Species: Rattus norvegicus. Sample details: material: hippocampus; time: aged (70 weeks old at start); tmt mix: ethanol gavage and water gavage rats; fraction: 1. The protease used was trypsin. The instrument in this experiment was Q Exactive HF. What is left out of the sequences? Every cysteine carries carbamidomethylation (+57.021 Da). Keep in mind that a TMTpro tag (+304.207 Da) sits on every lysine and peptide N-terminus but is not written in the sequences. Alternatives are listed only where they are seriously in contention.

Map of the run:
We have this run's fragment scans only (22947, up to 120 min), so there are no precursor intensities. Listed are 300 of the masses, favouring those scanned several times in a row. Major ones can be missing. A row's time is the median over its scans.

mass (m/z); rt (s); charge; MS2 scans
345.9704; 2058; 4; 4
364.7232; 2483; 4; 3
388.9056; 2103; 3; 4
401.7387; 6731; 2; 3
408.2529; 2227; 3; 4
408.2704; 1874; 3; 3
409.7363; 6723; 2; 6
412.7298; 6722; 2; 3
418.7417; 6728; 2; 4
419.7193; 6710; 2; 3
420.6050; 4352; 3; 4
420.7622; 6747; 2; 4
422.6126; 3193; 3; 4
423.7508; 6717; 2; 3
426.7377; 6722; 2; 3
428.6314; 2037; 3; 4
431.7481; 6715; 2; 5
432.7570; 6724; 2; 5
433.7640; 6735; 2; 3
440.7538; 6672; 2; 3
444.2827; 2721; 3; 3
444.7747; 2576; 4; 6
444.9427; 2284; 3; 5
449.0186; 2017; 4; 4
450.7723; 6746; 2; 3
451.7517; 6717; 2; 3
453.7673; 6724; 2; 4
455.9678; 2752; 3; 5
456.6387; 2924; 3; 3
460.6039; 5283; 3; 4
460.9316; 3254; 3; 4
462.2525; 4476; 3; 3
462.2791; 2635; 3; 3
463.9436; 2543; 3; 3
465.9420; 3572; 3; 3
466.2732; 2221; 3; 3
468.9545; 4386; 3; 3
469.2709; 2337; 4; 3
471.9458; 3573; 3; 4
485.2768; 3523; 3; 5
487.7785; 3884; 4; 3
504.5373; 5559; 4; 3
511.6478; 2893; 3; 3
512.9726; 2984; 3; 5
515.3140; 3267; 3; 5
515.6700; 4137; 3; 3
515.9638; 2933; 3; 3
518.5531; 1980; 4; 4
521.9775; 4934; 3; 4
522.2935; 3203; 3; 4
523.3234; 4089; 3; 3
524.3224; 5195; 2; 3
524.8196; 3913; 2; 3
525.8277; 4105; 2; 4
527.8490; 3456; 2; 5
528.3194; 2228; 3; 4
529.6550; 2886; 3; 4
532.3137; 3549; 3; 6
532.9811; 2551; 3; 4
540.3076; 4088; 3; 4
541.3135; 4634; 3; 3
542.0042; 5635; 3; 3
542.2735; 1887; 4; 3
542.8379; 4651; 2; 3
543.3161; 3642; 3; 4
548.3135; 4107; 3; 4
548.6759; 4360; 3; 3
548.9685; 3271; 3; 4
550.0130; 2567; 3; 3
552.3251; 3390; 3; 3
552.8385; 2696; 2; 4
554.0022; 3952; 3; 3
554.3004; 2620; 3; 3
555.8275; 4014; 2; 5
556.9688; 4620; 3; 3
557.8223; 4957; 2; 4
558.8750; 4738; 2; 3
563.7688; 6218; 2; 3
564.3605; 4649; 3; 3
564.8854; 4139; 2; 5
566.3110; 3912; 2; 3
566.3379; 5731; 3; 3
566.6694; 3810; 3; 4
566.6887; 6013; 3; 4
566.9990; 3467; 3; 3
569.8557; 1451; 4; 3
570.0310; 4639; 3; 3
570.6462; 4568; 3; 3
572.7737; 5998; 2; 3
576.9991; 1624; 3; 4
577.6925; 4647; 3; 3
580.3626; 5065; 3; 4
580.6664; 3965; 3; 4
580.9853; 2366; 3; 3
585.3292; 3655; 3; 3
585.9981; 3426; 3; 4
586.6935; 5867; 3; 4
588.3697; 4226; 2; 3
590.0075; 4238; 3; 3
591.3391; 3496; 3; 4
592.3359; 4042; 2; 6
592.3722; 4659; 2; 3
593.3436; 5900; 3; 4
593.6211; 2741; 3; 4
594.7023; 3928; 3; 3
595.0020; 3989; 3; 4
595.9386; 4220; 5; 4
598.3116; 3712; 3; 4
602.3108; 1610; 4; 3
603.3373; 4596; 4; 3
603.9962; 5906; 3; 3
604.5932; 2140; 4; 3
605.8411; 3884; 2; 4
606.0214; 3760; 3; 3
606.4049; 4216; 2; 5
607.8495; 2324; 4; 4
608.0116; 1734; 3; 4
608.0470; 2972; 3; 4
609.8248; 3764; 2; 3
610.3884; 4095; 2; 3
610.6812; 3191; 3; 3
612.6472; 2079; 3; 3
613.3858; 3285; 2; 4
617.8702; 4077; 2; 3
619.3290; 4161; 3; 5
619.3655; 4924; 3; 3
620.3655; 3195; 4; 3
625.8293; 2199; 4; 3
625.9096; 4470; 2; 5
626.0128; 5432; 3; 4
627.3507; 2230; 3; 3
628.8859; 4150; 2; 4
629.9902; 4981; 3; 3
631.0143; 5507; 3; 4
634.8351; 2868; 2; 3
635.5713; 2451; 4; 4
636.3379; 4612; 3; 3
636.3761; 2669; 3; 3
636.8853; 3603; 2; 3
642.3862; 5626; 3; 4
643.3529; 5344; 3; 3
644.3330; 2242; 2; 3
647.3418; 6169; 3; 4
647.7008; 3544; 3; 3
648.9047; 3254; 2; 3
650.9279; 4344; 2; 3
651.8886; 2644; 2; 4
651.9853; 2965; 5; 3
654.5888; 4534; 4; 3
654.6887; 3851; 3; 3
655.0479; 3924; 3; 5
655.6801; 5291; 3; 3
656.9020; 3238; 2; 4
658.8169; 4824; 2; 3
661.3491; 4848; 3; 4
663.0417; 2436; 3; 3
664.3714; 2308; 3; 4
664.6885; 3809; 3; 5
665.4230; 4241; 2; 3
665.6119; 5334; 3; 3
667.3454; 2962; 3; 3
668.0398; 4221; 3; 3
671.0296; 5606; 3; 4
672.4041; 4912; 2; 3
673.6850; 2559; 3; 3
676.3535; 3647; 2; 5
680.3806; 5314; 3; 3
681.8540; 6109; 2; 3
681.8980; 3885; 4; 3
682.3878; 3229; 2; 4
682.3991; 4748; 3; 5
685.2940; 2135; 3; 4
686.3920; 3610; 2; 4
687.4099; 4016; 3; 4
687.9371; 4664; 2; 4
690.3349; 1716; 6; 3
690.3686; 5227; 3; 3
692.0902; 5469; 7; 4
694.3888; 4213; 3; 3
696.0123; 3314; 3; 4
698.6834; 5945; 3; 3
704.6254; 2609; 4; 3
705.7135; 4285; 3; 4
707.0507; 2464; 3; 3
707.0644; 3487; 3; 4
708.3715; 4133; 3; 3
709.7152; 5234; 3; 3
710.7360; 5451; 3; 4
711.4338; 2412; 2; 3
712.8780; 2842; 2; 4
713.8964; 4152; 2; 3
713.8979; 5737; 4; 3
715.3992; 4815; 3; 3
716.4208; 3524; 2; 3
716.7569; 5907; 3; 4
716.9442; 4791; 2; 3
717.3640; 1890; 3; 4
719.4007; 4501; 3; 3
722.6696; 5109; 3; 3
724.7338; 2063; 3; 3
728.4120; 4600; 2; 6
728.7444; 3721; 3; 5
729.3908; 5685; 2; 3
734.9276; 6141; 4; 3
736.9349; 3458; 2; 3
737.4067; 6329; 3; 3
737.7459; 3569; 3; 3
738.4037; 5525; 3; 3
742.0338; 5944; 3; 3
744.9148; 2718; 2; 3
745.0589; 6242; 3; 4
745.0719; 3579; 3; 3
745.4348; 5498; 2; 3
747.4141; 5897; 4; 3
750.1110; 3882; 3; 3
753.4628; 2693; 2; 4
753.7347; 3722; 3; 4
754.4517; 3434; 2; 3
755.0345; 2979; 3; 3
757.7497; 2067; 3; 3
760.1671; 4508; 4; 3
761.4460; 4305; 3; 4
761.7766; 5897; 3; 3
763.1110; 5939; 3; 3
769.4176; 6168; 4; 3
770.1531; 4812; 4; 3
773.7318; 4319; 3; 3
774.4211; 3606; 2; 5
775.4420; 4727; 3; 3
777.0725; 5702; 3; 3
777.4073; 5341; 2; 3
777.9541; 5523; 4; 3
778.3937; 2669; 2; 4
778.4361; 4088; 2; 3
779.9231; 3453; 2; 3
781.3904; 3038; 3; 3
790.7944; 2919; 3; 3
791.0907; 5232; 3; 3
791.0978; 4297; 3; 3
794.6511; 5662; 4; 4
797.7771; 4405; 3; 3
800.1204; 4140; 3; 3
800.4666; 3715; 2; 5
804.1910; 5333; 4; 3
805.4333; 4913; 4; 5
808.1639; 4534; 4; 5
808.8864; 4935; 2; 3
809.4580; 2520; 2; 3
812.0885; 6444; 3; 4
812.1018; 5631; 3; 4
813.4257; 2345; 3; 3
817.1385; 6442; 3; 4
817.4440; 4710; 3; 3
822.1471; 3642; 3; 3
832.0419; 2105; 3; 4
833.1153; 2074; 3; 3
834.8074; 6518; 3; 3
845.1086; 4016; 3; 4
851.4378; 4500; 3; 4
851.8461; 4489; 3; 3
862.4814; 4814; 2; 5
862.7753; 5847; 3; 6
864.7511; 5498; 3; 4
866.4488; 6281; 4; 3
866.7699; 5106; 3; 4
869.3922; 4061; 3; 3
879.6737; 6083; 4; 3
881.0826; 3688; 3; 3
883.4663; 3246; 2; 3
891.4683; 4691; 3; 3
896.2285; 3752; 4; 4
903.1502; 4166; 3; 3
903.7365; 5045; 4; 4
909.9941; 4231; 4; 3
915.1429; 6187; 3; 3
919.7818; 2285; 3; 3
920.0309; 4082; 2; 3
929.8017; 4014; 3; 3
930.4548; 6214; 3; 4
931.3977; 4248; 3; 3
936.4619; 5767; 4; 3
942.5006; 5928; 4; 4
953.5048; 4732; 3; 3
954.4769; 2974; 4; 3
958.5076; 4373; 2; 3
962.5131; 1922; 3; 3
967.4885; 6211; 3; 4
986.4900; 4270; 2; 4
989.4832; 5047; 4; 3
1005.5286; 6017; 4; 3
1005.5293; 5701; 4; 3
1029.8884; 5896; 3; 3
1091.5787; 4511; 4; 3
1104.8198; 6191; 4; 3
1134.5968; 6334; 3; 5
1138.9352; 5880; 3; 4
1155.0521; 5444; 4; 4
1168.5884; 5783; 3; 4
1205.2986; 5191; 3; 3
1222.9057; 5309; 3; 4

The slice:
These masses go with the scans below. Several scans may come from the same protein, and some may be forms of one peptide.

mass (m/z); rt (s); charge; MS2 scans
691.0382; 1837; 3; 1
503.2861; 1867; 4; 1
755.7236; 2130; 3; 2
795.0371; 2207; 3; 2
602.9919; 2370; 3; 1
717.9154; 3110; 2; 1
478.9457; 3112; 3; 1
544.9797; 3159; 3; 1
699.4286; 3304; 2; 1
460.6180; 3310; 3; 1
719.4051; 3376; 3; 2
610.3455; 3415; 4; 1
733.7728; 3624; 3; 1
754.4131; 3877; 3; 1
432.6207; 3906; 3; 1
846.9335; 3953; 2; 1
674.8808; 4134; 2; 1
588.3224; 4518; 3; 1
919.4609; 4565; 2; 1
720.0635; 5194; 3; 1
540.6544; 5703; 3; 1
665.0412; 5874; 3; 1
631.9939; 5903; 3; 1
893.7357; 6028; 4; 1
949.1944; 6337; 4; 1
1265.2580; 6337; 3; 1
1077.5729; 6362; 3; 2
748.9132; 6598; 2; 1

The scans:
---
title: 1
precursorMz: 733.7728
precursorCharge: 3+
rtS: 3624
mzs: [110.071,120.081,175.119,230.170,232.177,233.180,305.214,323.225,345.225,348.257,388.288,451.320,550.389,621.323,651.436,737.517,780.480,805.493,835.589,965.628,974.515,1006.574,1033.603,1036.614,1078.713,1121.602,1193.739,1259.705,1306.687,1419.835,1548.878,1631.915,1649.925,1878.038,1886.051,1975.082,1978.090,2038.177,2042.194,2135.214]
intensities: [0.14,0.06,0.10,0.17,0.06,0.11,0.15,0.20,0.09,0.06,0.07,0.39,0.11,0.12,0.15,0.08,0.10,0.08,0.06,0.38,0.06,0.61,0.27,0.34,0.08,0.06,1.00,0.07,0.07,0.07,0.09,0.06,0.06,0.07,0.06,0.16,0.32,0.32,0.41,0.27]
What each peak is:
451.320,y1
550.389,y2
651.436,y3
780.480,y4
1006.574,y6
1121.602,y7
737.517,b1
965.628,b3
1078.713,b4
1193.739,b5
1419.835,b7
1548.878,b8
1649.925,b9
1631.915,b9-H2O
305.214,whole tag
Ranked matches:
1. KIDIDPEETVK	0.99

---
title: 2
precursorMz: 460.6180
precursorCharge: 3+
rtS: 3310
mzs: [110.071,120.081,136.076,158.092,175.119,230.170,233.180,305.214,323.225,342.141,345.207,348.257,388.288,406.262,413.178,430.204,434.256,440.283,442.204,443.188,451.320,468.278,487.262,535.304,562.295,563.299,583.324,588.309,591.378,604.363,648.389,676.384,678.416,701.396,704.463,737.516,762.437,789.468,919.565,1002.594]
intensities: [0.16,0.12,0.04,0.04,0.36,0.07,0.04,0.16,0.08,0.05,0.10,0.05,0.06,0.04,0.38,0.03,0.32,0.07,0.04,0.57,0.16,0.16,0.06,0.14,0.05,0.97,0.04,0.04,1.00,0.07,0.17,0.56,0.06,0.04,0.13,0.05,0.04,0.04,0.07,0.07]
What each peak is:
451.320,y1
591.378,y3
704.463,y4
434.256,b1
563.299,b2
676.384,b3
789.468,b4
406.262,a1
535.304,a2
648.389,a3
305.214,whole tag
Ranked matches:
1. EELLGT(-h2o)K	0.90

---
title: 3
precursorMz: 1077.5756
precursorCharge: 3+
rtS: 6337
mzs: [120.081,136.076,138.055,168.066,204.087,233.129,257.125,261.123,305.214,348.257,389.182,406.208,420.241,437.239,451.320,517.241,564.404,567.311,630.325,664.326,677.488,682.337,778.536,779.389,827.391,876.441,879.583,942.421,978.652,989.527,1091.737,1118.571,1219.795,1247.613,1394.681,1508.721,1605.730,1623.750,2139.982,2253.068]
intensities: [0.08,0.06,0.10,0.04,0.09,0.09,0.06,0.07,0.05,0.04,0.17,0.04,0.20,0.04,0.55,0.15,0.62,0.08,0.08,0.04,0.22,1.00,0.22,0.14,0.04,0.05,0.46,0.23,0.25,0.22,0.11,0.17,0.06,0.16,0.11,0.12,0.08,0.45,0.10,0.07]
What each peak is:
451.320,y1
564.404,y2
677.488,y3
778.536,y4
879.583,y5
978.652,y6
1091.737,y7
1219.795,y8
420.241,b1
567.311,b2
682.337,b3
779.389,b4
876.441,b5
989.527,b6
1118.571,b7
1247.613,b8
1394.681,b9
1508.721,b10
1623.750,b11
2139.982,b15
2253.068,b16
664.326,b3-H2O
1605.730,b11-H2O
233.129,internal PY-CO
257.125,internal QQ
261.123,internal PY
389.182,internal PYQ
437.239,internal PPIE
517.241,internal PYQQ
630.325,internal PYQQL
120.081,Imm-F
136.076,Imm-Y
305.214,whole tag
Ranked matches:
1. N(deam)FDPPIEEFNDPYQQLVTTLIK	0.99

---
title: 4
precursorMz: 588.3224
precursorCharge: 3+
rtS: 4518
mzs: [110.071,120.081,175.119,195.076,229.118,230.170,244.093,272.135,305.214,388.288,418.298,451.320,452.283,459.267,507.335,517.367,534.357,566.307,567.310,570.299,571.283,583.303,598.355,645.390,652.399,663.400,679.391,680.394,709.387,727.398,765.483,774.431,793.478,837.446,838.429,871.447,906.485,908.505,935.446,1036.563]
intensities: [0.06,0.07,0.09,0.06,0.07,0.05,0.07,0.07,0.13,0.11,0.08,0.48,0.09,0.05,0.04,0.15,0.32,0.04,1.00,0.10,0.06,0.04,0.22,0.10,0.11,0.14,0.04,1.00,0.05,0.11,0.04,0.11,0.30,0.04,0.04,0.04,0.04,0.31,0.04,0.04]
What each peak is:
451.320,y1
598.355,y2
727.398,y3
452.283,b1
567.310,b2
680.394,b3
793.478,b4
908.505,b5
1036.563,b6
534.357,y2-CH4SO
663.400,y3-CH4SO
709.387,y3-H2O
837.446,y4-H2O
838.429,y4-NH3
906.485,y5-CH4SO
652.399,a3
765.483,a4
229.118,internal DI
244.093,internal DQ
120.081,Imm-F
305.214,whole tag
Ranked matches:
1. FDILDQEM(ox)K	0.99

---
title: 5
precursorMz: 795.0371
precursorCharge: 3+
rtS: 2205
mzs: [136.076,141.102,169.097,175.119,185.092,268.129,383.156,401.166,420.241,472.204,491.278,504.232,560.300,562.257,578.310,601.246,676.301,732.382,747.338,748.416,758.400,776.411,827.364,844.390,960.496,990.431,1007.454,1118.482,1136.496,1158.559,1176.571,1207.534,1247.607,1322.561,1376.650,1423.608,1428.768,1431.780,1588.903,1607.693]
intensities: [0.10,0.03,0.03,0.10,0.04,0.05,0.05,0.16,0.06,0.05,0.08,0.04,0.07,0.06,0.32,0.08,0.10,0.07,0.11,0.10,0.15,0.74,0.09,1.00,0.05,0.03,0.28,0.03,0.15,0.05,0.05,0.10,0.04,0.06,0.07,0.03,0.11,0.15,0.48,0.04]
What each peak is:
175.119,y1
562.257,y6
676.301,y7
747.338,y8
844.390,y9
1007.454,y10
504.232,y10++
1136.496,y11
1207.534,y12
1322.561,y13
1423.608,y14
1607.693,y16
420.241,b1
491.278,b2
578.310,b3
776.411,b5
960.496,b7
1176.571,b9
1247.607,b10
1376.650,b11
827.364,y9-NH3
990.431,y10-NH3
1118.482,y11-H2O
560.300,b3-H2O
758.400,b5-H2O
1158.559,b9-H2O
748.416,a5
141.102,internal PA-CO
169.097,internal PA
185.092,internal SP
401.166,internal PSTD
472.204,internal PSTDA
601.246,internal PSTDAE
136.076,Imm-Y
Ranked matches:
1. DASPTPSTDAEYPANGSGADR	0.99

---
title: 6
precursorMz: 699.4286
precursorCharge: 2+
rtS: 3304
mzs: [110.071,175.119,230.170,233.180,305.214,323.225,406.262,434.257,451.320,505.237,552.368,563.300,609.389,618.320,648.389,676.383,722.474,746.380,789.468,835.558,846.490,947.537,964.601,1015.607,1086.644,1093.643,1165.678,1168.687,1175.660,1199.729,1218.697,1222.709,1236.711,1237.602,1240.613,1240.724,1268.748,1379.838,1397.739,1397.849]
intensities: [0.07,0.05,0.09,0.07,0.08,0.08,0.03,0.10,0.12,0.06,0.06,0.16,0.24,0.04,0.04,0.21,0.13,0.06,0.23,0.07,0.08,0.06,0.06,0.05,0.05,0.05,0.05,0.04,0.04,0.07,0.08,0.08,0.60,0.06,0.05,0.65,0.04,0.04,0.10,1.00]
Against scan 2, this peptide measures about 18.01 Da heavier. The peaks in common include scan 2's b1, b2, b3, b4 and y1. Moved by the same mass: that scan's y3 to 609.389, y4 to 722.474.
What each peak is:
451.320,y1
552.368,y2
609.389,y3
722.474,y4
835.558,y5
964.601,y6
434.257,b1
563.300,b2
676.383,b3
789.468,b4
846.490,b5
947.537,b6
406.262,a1
648.389,a3
1397.849,precursor
305.214,whole tag
Ranked matches:
1. EELLGTK	0.99

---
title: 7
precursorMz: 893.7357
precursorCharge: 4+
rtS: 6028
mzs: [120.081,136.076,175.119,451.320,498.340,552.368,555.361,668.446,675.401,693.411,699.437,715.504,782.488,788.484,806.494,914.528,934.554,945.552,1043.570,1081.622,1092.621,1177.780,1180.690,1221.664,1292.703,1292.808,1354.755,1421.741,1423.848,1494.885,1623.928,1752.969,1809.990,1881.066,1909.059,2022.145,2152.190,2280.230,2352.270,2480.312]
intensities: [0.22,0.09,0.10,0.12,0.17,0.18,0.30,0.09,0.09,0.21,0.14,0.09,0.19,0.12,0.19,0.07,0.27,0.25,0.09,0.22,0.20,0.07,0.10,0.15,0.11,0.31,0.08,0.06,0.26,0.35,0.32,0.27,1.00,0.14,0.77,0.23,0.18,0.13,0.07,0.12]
What each peak is:
175.119,y1
498.340,y4
555.361,y5
668.446,y6
782.488,y7
945.552,y8
1092.621,y9
1221.664,y10
1292.703,y11
1421.741,y12
1177.780,b5
1292.808,b6
1423.848,b7
1494.885,b8
1623.928,b9
1752.969,b10
1809.990,b11
1909.059,b12
2022.145,b13
2280.230,b15
2480.312,b17
1881.066,a12
120.081,Imm-F
136.076,Imm-Y
Ranked matches:
1. LVLDKDMAEEGVLEEAEFYNIGPLIR	0.99

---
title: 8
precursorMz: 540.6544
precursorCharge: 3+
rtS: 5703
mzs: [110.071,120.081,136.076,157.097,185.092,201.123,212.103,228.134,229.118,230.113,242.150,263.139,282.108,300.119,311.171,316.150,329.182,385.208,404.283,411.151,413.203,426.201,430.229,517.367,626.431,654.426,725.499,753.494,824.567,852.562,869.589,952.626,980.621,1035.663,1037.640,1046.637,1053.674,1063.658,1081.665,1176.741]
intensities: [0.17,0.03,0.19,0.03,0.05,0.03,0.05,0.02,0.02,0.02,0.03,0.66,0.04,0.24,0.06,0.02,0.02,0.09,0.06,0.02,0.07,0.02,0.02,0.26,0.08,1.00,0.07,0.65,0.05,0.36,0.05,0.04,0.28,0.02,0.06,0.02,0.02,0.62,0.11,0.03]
What each peak is:
263.139,y2
426.201,y3
404.283,b1
517.367,b2
654.426,b3
753.494,b4
852.562,b5
980.621,b6
1081.665,b7
1063.658,b7-H2O
1176.741,b8-H2O
626.431,a3
725.499,a4
824.567,a5
952.626,a6
1053.674,a7
212.103,internal QT-H2O
228.134,internal VQ
230.113,internal QT
311.171,internal VQT-H2O
329.182,internal VQT
110.071,Imm-H
120.081,Imm-F
136.076,Imm-Y
Ranked matches:
1. VLHVVQTLYPF	0.99

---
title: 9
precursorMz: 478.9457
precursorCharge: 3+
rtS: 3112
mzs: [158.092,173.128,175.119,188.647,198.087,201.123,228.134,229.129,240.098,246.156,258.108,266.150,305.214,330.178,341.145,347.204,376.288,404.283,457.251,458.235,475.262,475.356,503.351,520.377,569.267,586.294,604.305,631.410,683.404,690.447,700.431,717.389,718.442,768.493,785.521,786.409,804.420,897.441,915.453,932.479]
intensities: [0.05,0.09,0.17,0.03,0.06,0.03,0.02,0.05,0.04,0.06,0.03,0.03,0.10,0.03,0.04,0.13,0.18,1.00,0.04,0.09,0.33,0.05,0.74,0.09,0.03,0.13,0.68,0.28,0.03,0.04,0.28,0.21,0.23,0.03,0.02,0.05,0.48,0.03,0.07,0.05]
What each peak is:
175.119,y1
246.156,y2
347.204,y3
475.262,y4
604.305,y5
717.389,y6
804.420,y7
932.479,y8
404.283,b1
503.351,b2
631.410,b3
718.442,b4
158.092,y1-NH3
229.129,y2-NH3
330.178,y3-NH3
457.251,y4-H2O
458.235,y4-NH3
586.294,y5-H2O
786.409,y7-H2O
915.453,y8-NH3
700.431,b4-H2O
376.288,a1
475.356,a2
690.447,a4
173.128,internal SL-CO
201.123,internal SL
228.134,internal VQ
240.098,internal EQ-H2O
258.108,internal EQ
305.214,whole tag
Ranked matches:
1. VVQSLEQTAR	0.99

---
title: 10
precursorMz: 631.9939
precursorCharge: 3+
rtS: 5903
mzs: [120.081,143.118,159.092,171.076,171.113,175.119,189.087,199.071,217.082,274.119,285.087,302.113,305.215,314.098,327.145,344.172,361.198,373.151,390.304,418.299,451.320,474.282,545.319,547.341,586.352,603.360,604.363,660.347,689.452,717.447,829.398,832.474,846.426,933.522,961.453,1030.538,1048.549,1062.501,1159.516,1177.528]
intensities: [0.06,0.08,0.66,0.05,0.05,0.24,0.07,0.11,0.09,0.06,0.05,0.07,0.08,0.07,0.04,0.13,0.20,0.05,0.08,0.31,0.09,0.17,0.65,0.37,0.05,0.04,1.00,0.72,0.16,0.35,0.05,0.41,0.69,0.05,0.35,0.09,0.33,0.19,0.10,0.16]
What each peak is:
175.119,y1
361.198,y2
474.282,y3
545.319,y4
660.347,y5
846.426,y6
961.453,y7
1062.501,y8
1177.528,y9
418.299,b1
547.341,b2
604.363,b3
717.447,b4
832.474,b5
933.522,b6
1048.549,b7
344.172,y2-NH3
829.398,y6-NH3
1159.516,y9-H2O
586.352,b3-H2O
1030.538,b7-H2O
390.304,a1
689.452,a4
143.118,internal GL-CO
171.113,internal GL
189.087,internal DT-CO
199.071,internal DT-H2O
217.082,internal DT
274.119,internal DW-CO
302.113,internal DW
373.151,internal WDA
159.092,Imm-W
305.215,whole tag
Ranked matches:
1. LEGLDTDWDALWR	0.99

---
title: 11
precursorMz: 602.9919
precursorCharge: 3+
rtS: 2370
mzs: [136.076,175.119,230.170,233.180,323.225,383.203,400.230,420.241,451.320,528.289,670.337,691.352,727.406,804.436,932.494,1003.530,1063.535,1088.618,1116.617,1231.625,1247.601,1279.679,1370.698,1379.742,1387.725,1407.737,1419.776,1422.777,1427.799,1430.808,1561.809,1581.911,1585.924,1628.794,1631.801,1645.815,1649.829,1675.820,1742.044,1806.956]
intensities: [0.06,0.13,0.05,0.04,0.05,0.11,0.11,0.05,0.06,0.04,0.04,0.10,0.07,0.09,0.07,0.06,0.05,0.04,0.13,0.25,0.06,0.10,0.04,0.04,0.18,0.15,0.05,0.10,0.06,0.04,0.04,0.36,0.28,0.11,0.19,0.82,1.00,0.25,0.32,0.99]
What each peak is:
175.119,y1
400.230,y4
528.289,y5
691.352,y6
804.436,y7
932.494,y8
1063.535,y9
1231.625,y11
1387.725,y12
420.241,b1
1003.530,b6
1116.617,b7
1279.679,b8
1407.737,b9
1561.809,b11
383.203,y4-NH3
1370.698,y12-NH3
727.406,b4-NH3
1088.618,a7
1379.742,a9
1806.956,precursor
136.076,Imm-Y
Ranked matches:
1. DRPAMQLYQPGAR	0.99

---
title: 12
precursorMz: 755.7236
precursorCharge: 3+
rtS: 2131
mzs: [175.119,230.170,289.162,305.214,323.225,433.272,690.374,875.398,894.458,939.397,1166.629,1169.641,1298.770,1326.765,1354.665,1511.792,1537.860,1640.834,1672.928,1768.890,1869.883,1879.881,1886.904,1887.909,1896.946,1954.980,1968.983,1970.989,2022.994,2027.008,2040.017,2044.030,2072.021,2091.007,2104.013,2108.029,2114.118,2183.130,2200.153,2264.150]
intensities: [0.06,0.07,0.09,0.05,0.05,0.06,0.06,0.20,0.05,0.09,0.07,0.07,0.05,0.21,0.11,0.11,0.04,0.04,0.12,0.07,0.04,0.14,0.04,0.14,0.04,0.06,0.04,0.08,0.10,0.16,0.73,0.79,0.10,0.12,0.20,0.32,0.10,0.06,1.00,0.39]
What each peak is:
175.119,y1
289.162,y2
939.397,y7
433.272,b1
690.374,b3
894.458,b5
1326.765,b6
1537.860,b8
875.398,y7-CH4SO
1354.665,y8-NH3
1511.792,y10-CH4SO
1640.834,y11-CH4SO
1768.890,y12-CH4SO
1298.770,a6
305.214,whole tag
Ranked matches:
1. QQEGFKPNYM(ox)ENR	0.90

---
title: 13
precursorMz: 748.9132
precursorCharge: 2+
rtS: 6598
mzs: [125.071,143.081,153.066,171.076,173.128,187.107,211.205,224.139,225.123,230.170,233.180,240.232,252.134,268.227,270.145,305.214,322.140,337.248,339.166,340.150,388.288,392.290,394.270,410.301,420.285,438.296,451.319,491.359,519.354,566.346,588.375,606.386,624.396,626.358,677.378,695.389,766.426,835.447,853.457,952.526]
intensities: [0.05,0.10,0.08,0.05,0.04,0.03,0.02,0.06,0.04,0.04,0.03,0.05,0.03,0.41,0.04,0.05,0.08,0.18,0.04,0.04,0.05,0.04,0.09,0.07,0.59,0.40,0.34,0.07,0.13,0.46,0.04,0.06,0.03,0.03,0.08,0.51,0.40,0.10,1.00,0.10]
What each peak is: nothing assigned
Ranked matches: none found

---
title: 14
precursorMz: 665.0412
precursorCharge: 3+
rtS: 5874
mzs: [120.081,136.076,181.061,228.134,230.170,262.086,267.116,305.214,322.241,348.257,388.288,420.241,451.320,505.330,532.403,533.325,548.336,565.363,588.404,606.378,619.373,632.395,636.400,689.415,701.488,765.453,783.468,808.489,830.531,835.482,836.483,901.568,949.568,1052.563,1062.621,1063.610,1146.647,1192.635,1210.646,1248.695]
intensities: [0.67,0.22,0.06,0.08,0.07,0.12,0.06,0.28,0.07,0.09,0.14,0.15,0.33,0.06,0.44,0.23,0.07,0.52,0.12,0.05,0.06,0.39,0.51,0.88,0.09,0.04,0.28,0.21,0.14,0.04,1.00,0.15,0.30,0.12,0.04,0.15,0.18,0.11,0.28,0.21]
What each peak is:
451.320,y1
565.363,y2
636.400,y3
783.468,y4
420.241,b1
533.325,b2
632.395,b3
689.415,b4
836.483,b5
949.568,b6
1063.610,b7
1210.646,b8
548.336,y2-NH3
619.373,y3-NH3
765.453,y4-H2O
1146.647,b8-CH4SO
1192.635,b8-H2O
505.330,a2
808.489,a5
228.134,internal LN
262.086,internal NM(ox)
120.081,Imm-F
305.214,whole tag
Ranked matches:
1. DLVGFLNM(ox)FANK	0.99

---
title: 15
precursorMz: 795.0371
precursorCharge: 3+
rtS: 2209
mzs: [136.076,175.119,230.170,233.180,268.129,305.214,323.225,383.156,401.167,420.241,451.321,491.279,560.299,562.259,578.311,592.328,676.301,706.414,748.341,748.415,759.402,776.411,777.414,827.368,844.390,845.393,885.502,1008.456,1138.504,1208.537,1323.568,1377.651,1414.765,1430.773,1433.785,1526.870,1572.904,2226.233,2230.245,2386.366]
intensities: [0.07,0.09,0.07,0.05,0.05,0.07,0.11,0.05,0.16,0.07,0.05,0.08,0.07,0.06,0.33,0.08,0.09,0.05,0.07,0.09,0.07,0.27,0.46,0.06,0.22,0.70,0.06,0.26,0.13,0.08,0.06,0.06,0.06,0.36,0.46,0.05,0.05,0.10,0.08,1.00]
Same precursor as scan 5 and at about the same time. The peaks in common include that scan's b1, b2, b3, b5, y1, y6, y7 and y9.
What each peak is:
175.119,y1
562.259,y6
676.301,y7
844.390,y9
420.241,b1
491.279,b2
578.311,b3
776.411,b5
827.368,y9-NH3
560.299,b3-H2O
748.415,a5
401.167,internal PSTD
136.076,Imm-Y
305.214,whole tag
Ranked matches:
1. DASPTPSTDAEYPANGSGADR	0.90

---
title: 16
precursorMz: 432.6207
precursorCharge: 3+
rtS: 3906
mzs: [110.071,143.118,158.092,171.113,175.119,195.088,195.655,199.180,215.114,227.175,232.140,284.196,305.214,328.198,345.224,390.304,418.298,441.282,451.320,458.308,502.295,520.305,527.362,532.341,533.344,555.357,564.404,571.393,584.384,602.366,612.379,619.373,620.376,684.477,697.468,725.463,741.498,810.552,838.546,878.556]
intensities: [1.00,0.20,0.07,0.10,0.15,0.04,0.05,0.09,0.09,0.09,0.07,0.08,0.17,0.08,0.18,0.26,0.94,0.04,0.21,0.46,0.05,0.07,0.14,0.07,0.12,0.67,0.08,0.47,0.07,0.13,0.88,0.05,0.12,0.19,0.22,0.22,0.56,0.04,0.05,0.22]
What each peak is:
175.119,y1
232.140,y2
345.224,y3
458.308,y4
571.393,y5
684.477,y6
741.498,y7
878.556,y8
418.298,b1
555.357,b2
612.379,b3
725.463,b4
838.546,b5
158.092,y1-NH3
215.114,y2-NH3
328.198,y3-NH3
441.282,y4-NH3
390.304,a1
527.362,a2
584.384,a3
697.468,a4
810.552,a5
143.118,internal GL-CO
171.113,internal GL
195.088,internal HG
199.180,internal LI-CO
227.175,internal LI
284.196,internal GLI
110.071,Imm-H
305.214,whole tag
Ranked matches:
1. IHGLILLGR	0.99

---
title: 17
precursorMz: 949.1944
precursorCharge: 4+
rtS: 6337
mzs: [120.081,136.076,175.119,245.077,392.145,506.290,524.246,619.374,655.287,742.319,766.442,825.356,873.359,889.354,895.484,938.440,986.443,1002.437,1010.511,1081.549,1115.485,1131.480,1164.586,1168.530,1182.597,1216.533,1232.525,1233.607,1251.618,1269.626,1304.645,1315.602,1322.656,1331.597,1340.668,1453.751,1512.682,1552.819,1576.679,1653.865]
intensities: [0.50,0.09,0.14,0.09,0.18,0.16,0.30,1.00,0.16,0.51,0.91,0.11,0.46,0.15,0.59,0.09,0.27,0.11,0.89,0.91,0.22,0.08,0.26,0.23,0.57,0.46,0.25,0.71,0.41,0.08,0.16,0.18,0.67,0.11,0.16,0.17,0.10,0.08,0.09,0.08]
What each peak is:
175.119,y1
524.246,y4
655.287,y5
742.319,y6
873.359,y7
986.443,y8
1115.485,y9
1216.533,y10
1315.602,y11
1576.679,y13
506.290,b2
619.374,b3
766.442,b4
895.484,b5
1010.511,b6
1081.549,b7
1182.597,b8
1269.626,b9
1340.668,b10
1453.751,b11
1552.819,b12
1653.865,b13
1512.682,y13-CH4SO
1164.586,b8-H2O
1251.618,b9-H2O
1322.656,b10-H2O
245.077,internal ED
392.145,internal FED
120.081,Imm-F
136.076,Imm-Y
Ranked matches:
1. SNLFEDATSALVTGQSYENM(ox)VTEIMSMGYER	0.98

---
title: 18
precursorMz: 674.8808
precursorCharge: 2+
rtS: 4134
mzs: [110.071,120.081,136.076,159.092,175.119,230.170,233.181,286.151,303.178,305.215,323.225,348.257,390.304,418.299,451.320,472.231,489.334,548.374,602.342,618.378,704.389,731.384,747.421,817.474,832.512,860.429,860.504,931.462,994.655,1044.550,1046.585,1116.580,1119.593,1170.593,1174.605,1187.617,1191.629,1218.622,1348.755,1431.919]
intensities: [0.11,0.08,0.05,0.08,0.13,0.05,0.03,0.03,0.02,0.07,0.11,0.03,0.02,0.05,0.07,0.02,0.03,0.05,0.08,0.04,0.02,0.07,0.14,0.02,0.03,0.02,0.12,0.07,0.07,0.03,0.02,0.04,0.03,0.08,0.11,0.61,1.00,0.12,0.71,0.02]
What each peak is:
175.119,y1
303.178,y2
602.342,y4
731.384,y5
860.429,y6
931.462,y7
418.299,b1
489.334,b2
618.378,b3
747.421,b4
860.504,b5
1046.585,b6
286.151,y2-NH3
472.231,y3-NH3
390.304,a1
832.512,a5
1348.755,precursor
159.092,Imm-W
305.215,whole tag
Ranked matches:
1. LAEELWQR	0.99

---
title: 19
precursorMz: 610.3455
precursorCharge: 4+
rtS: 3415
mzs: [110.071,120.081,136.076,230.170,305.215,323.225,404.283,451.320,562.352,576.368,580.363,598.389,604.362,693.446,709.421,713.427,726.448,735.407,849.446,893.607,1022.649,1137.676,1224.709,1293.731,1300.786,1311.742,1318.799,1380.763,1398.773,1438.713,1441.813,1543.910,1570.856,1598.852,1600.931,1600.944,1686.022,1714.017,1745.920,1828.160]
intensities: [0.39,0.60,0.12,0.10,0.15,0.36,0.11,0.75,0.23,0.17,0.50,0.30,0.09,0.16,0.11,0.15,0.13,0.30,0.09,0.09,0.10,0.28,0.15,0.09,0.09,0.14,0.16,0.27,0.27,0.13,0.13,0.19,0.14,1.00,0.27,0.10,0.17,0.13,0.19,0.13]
What each peak is:
451.320,y1
580.363,y2
693.446,y3
404.283,b1
893.607,b3
1022.649,b4
1137.676,b5
1224.709,b6
1311.742,b7
1398.773,b8
735.407,b9++
1598.852,b10
1745.920,b11
562.352,y2-H2O
1293.731,b7-H2O
1380.763,b8-H2O
1570.856,a10
120.081,Imm-F
305.215,whole tag
Ranked matches:
1. VGKEDSSSAEFLEK	0.99

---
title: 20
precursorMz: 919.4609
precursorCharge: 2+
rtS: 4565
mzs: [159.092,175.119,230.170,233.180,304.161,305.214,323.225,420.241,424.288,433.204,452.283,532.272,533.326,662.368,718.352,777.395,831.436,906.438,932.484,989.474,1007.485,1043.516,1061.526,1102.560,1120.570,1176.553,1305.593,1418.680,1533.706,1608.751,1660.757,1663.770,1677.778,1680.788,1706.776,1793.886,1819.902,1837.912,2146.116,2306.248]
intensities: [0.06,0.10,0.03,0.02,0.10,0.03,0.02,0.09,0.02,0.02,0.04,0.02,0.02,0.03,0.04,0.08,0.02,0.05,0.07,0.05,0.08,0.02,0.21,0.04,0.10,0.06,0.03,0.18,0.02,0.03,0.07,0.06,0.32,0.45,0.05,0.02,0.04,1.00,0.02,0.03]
What each peak is:
175.119,y1
304.161,y2
433.204,y3
532.272,y4
718.352,y5
831.436,y6
932.484,y7
1061.526,y8
1176.553,y9
1305.593,y10
1418.680,y11
420.241,b1
533.326,b2
662.368,b3
777.395,b4
906.438,b5
1007.485,b6
1120.570,b7
1043.516,y8-H2O
989.474,b6-H2O
1102.560,b7-H2O
1837.912,precursor
159.092,Imm-W
305.214,whole tag
Ranked matches:
1. DLEDETLWVEER	0.99

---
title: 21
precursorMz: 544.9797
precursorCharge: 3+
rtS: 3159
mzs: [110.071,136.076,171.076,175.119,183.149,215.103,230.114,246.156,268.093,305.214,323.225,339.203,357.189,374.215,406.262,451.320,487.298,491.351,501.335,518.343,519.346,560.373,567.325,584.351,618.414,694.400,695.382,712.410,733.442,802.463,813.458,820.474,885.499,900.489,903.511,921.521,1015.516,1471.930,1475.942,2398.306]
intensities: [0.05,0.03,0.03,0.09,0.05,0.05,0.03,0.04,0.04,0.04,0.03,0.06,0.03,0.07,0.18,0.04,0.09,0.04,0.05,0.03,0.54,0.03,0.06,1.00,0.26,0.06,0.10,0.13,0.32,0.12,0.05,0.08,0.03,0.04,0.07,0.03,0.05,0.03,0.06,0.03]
What each peak is:
175.119,y1
246.156,y2
374.215,y3
487.298,y4
584.351,y5
712.410,y6
813.458,y7
900.489,y8
1015.516,y9
406.262,b1
519.346,b2
618.414,b3
733.442,b4
820.474,b5
921.521,b6
357.189,y3-NH3
567.325,y5-NH3
695.382,y6-NH3
501.335,b2-H2O
802.463,b5-H2O
903.511,b6-H2O
491.351,a2
215.103,internal VD
230.114,internal TQ
339.203,internal QPL
305.214,whole tag
Ranked matches:
1. TLVDSTQPLQAR	0.99

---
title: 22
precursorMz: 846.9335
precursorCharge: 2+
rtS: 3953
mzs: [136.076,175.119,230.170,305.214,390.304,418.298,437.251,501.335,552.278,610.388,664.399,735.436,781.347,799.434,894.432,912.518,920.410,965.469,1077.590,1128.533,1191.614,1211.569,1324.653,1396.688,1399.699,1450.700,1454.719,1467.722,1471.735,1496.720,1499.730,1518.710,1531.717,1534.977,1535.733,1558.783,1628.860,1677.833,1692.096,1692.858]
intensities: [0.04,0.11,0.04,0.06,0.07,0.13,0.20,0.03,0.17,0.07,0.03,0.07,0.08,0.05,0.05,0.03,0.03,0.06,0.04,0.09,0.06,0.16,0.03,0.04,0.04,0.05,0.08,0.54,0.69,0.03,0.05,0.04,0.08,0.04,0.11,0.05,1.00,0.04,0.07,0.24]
What each peak is:
175.119,y1
437.251,y3
552.278,y4
781.347,y7
894.432,y8
965.469,y9
1128.533,y10
418.298,b1
799.434,b4
912.518,b5
1211.569,y11-CH4SO
501.335,b2-CH4SO
664.399,b3-CH4SO
735.436,b4-CH4SO
1077.590,b8-CH4SO
390.304,a1
1692.858,precursor
136.076,Imm-Y
305.214,whole tag
Ranked matches:
1. LM(ox)YAIGGDDYVR	0.99

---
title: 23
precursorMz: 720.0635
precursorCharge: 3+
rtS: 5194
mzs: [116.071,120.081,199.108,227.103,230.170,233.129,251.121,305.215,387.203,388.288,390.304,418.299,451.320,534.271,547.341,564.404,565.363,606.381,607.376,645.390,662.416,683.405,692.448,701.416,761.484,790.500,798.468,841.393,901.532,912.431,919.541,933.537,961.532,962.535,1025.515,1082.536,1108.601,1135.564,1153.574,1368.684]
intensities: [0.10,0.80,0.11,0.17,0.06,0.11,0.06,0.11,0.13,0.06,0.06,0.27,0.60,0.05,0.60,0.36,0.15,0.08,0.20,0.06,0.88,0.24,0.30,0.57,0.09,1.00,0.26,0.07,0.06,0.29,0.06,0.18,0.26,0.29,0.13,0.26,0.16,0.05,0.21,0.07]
What each peak is:
451.320,y1
564.404,y2
790.500,y4
919.541,y5
418.299,b1
547.341,b2
701.416,b4
798.468,b5
961.532,b6
1108.601,b7
1368.684,b9
901.532,y5-H2O
683.405,b4-H2O
390.304,a1
933.537,a6
199.108,internal EP-CO
227.103,internal EP
120.081,Imm-F
305.215,whole tag
962.535,b6 isotope
Ranked matches:
1. IEPGPYFMEPEIK	0.99

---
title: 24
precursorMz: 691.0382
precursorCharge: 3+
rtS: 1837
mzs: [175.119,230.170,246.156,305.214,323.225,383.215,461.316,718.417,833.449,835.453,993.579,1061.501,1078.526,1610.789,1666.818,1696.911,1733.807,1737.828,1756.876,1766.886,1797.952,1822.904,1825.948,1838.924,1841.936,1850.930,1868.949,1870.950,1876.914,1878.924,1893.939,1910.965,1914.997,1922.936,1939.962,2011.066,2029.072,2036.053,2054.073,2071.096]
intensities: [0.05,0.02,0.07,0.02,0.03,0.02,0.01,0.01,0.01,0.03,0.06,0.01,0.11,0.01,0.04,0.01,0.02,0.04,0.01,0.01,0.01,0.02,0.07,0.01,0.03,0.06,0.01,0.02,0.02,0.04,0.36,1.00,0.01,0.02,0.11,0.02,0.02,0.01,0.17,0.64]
What each peak is:
175.119,y1
246.156,y2
993.579,y5
1610.789,y10
461.316,b1
718.417,b3
1078.526,b6
1696.911,b8
1825.948,b9
1061.501,b6-NH3
1797.952,a9
2071.096,precursor
305.214,whole tag
Ranked matches:
1. RQEMNDKWEAR	0.90

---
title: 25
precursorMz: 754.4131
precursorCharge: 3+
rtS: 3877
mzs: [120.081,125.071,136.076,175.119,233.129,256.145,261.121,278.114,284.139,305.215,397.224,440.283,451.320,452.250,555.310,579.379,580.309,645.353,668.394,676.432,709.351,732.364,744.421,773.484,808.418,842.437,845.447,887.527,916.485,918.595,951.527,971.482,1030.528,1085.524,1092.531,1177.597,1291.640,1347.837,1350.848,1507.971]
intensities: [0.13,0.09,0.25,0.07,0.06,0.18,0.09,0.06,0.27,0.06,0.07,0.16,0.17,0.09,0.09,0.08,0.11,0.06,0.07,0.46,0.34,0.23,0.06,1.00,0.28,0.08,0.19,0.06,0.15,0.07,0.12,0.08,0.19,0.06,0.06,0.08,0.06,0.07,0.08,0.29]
What each peak is:
451.320,y1
579.379,y2
676.432,y3
773.484,y4
887.527,y5
951.527,b5
136.076,Imm-Y
305.215,whole tag
Ranked matches:
1. PWLSYPYYNPPQK	0.99

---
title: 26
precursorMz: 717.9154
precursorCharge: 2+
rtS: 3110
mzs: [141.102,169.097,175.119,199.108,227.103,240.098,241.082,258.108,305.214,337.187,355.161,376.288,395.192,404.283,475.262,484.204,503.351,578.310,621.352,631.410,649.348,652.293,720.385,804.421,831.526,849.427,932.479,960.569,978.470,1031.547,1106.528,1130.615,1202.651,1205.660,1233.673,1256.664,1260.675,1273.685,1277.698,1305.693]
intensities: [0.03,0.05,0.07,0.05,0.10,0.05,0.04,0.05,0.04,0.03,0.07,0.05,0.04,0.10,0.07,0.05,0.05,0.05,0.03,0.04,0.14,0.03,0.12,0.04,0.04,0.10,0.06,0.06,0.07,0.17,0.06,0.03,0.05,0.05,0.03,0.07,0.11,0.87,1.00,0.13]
The same neutral mass as scan 9, at another charge and at about the same time. Shared peaks include scan 9's b1, b2, b3, y1, y4, y7 and y8.
What each peak is:
175.119,y1
475.262,y4
804.421,y7
932.479,y8
1031.547,y9
404.283,b1
503.351,b2
631.410,b3
831.526,b5
960.569,b6
376.288,a1
305.214,whole tag
Ranked matches:
1. VVQSLEQTAR	0.99

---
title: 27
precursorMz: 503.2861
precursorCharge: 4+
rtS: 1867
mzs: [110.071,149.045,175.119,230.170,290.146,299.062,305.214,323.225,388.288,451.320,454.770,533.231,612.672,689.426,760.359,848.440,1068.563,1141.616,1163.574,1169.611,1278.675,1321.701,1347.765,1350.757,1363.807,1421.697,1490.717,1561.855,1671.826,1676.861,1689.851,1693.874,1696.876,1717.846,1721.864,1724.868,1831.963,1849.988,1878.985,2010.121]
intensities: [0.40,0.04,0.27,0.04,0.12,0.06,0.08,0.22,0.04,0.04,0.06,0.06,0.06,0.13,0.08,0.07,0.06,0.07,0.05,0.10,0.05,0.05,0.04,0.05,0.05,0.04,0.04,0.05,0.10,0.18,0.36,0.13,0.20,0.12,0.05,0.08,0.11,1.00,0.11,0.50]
What each peak is:
175.119,y1
290.146,y2
533.231,y4
760.359,y6
1321.701,y8
689.426,b3
612.672,b10+++
2010.121,precursor
305.214,whole tag
Ranked matches:
1. RLDKENLNEDR	0.90

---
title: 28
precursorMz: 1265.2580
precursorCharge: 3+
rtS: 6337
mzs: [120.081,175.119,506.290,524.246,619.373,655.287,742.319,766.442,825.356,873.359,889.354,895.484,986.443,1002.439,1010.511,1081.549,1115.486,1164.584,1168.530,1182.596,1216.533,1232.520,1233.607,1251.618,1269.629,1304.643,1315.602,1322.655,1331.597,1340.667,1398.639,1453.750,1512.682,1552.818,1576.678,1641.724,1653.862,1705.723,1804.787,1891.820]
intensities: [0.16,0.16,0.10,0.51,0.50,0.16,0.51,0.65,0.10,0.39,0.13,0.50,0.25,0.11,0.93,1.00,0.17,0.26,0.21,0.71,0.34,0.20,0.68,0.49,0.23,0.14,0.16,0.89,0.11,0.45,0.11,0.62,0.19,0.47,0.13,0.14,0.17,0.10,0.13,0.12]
Same neutral mass as scan 17, at another charge and at about the same time. Recurring here: scan 17's y5, y6, y7, y8, y9, y10, y11 and y13.
What each peak is:
175.119,y1
524.246,y4
655.287,y5
742.319,y6
873.359,y7
986.443,y8
1115.486,y9
1216.533,y10
1315.602,y11
1576.678,y13
1705.723,y14
506.290,b2
619.373,b3
766.442,b4
895.484,b5
1010.511,b6
1081.549,b7
1182.596,b8
1269.629,b9
1340.667,b10
1453.750,b11
1552.818,b12
1653.862,b13
1398.639,y12-CH4SO
1512.682,y13-CH4SO
1641.724,y14-CH4SO
1804.787,y15-CH4SO
1891.820,y16-CH4SO
1164.584,b8-H2O
1251.618,b9-H2O
1322.655,b10-H2O
120.081,Imm-F
Ranked matches:
1. SNLFEDATSALVTGQSYENM(ox)VTEIMSMGYER	0.99

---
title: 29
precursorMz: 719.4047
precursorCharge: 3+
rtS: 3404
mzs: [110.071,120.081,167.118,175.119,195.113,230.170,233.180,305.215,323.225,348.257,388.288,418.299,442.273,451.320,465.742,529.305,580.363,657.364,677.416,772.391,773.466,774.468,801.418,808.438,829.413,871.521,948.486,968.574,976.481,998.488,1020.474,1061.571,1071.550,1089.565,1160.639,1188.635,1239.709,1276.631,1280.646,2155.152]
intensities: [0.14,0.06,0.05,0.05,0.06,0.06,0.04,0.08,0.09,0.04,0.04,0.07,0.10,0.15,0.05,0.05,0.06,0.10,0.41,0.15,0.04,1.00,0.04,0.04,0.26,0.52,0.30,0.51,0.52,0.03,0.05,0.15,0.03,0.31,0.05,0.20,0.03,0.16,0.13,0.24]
What each peak is:
451.320,y1
580.363,y2
677.416,y3
774.468,y4
871.521,y5
968.574,y6
442.273,b1
529.305,b2
657.364,b3
772.391,b4
829.413,b5
976.481,b6
1089.565,b7
1188.635,b8
1071.550,b7-H2O
801.418,a5
948.486,a6
1061.571,a7
1160.639,a8
167.118,internal PP-CO
195.113,internal PP
110.071,Imm-H
120.081,Imm-F
305.215,whole tag
Ranked matches:
1. HSQN(deam)GFIVPPPPEK	0.99

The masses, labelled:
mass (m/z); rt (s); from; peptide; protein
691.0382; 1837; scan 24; RQEMNDKWEAR; Spectrin beta chain (A6HCB4)
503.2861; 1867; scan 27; RLDKENLNEDR; Upf3b
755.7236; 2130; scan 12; QQEGFKPNYM(ox)ENR; Pspc1
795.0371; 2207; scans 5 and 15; DASPTPSTDAEYPANGSGADR; Nck2
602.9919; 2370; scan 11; DRPAMQLYQPGAR; Upf3b
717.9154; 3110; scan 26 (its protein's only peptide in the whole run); VVQSLEQTAR; Tsn (rests on one peptide)
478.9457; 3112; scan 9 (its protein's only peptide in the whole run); VVQSLEQTAR; Tsn (rests on one peptide)
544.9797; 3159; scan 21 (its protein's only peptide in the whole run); TLVDSTQPLQAR; Dohh (rests on one peptide)
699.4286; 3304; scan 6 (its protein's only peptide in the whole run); EELLGTK; Mrps35 (rests on one peptide)
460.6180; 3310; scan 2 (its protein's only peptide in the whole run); EELLGT(-h2o)K; Mrps35 (rests on one peptide)
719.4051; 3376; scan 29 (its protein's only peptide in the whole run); HSQN(deam)GFIVPPPPEK; Snx1 (rests on one peptide)
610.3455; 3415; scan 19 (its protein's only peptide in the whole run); VGKEDSSSAEFLEK; Snx1 (rests on one peptide)
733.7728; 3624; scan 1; KIDIDPEETVK; Rad23b
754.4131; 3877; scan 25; PWLSYPYYNPPQK; Pcyox1
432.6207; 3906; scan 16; IHGLILLGR; Herc2
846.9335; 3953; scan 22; LM(ox)YAIGGDDYVR; Pcyox1
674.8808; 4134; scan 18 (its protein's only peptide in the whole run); LAEELWQR; Vars2 (rests on one peptide)
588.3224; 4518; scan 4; FDILDQEM(ox)K; Spectrin beta chain (A6HCB4)
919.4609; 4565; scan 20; DLEDETLWVEER; Spectrin beta chain (A6HCB4)
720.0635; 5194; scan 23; IEPGPYFMEPEIK; Hecw2
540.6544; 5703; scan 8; VLHVVQTLYPF; Nck2
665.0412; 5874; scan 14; DLVGFLNM(ox)FANK; Hecw2
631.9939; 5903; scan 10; LEGLDTDWDALWR; Spectrin beta chain (A6HCB4)
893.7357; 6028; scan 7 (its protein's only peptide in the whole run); LVLDKDMAEEGVLEEAEFYNIGPLIR; Kctd17 (rests on one peptide)
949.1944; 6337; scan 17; SNLFEDATSALVTGQSYENM(ox)VTEIMSMGYER; Rad23b
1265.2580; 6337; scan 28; SNLFEDATSALVTGQSYENM(ox)VTEIMSMGYER; Rad23b
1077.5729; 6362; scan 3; N(deam)FDPPIEEFNDPYQQLVTTLIK; Pcyox1
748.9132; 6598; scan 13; unknown; -

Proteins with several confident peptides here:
- Scans 1, 17 and 28: 2 peptides of UV excision repair protein RAD23 homolog B (Rad23b, Q4KMA2). These scans cover residues 14-24 and 174-204 of its 415 residues.
- Scans 3, 22 and 25: 3 peptides of Prenylcysteine oxidase 1 (Pcyox1, Q99ML5). These scans cover residues 182-193, 327-348 and 431-443 of its 504 residues.
- Scans 4, 10, 20 and 24: 4 peptides of Spectrin beta chain (LOC314251, A6HCB4). These scans cover residues 890-898, 1143-1155, 1496-1507 and 2001-2011 of its 2347 residues.
- Scans 5, 8 and 15: 2 peptides of Cytoplasmic protein (Nck2, A6INR5). These scans cover residues 88-108 and 196-206 of its 380 residues.
- Scans 11 and 27: 2 peptides of UPF3B, regulator of nonsense mediated mRNA decay (Upf3b, A0A0U1RRP3). These scans cover residues 303-313 and 437-449 of its 485 residues.
- Scans 14 and 23: 2 peptides of HECT-type E3 ubiquitin transferase (Hecw2, D4ADD3). These scans cover residues 125-137 and 978-989 of its 1578 residues.
- Scans 19 and 29: 2 peptides of Sorting nexin-1 (Snx1, Q99N27). These scans cover residues 201-214 and 224-237 of its 522 residues.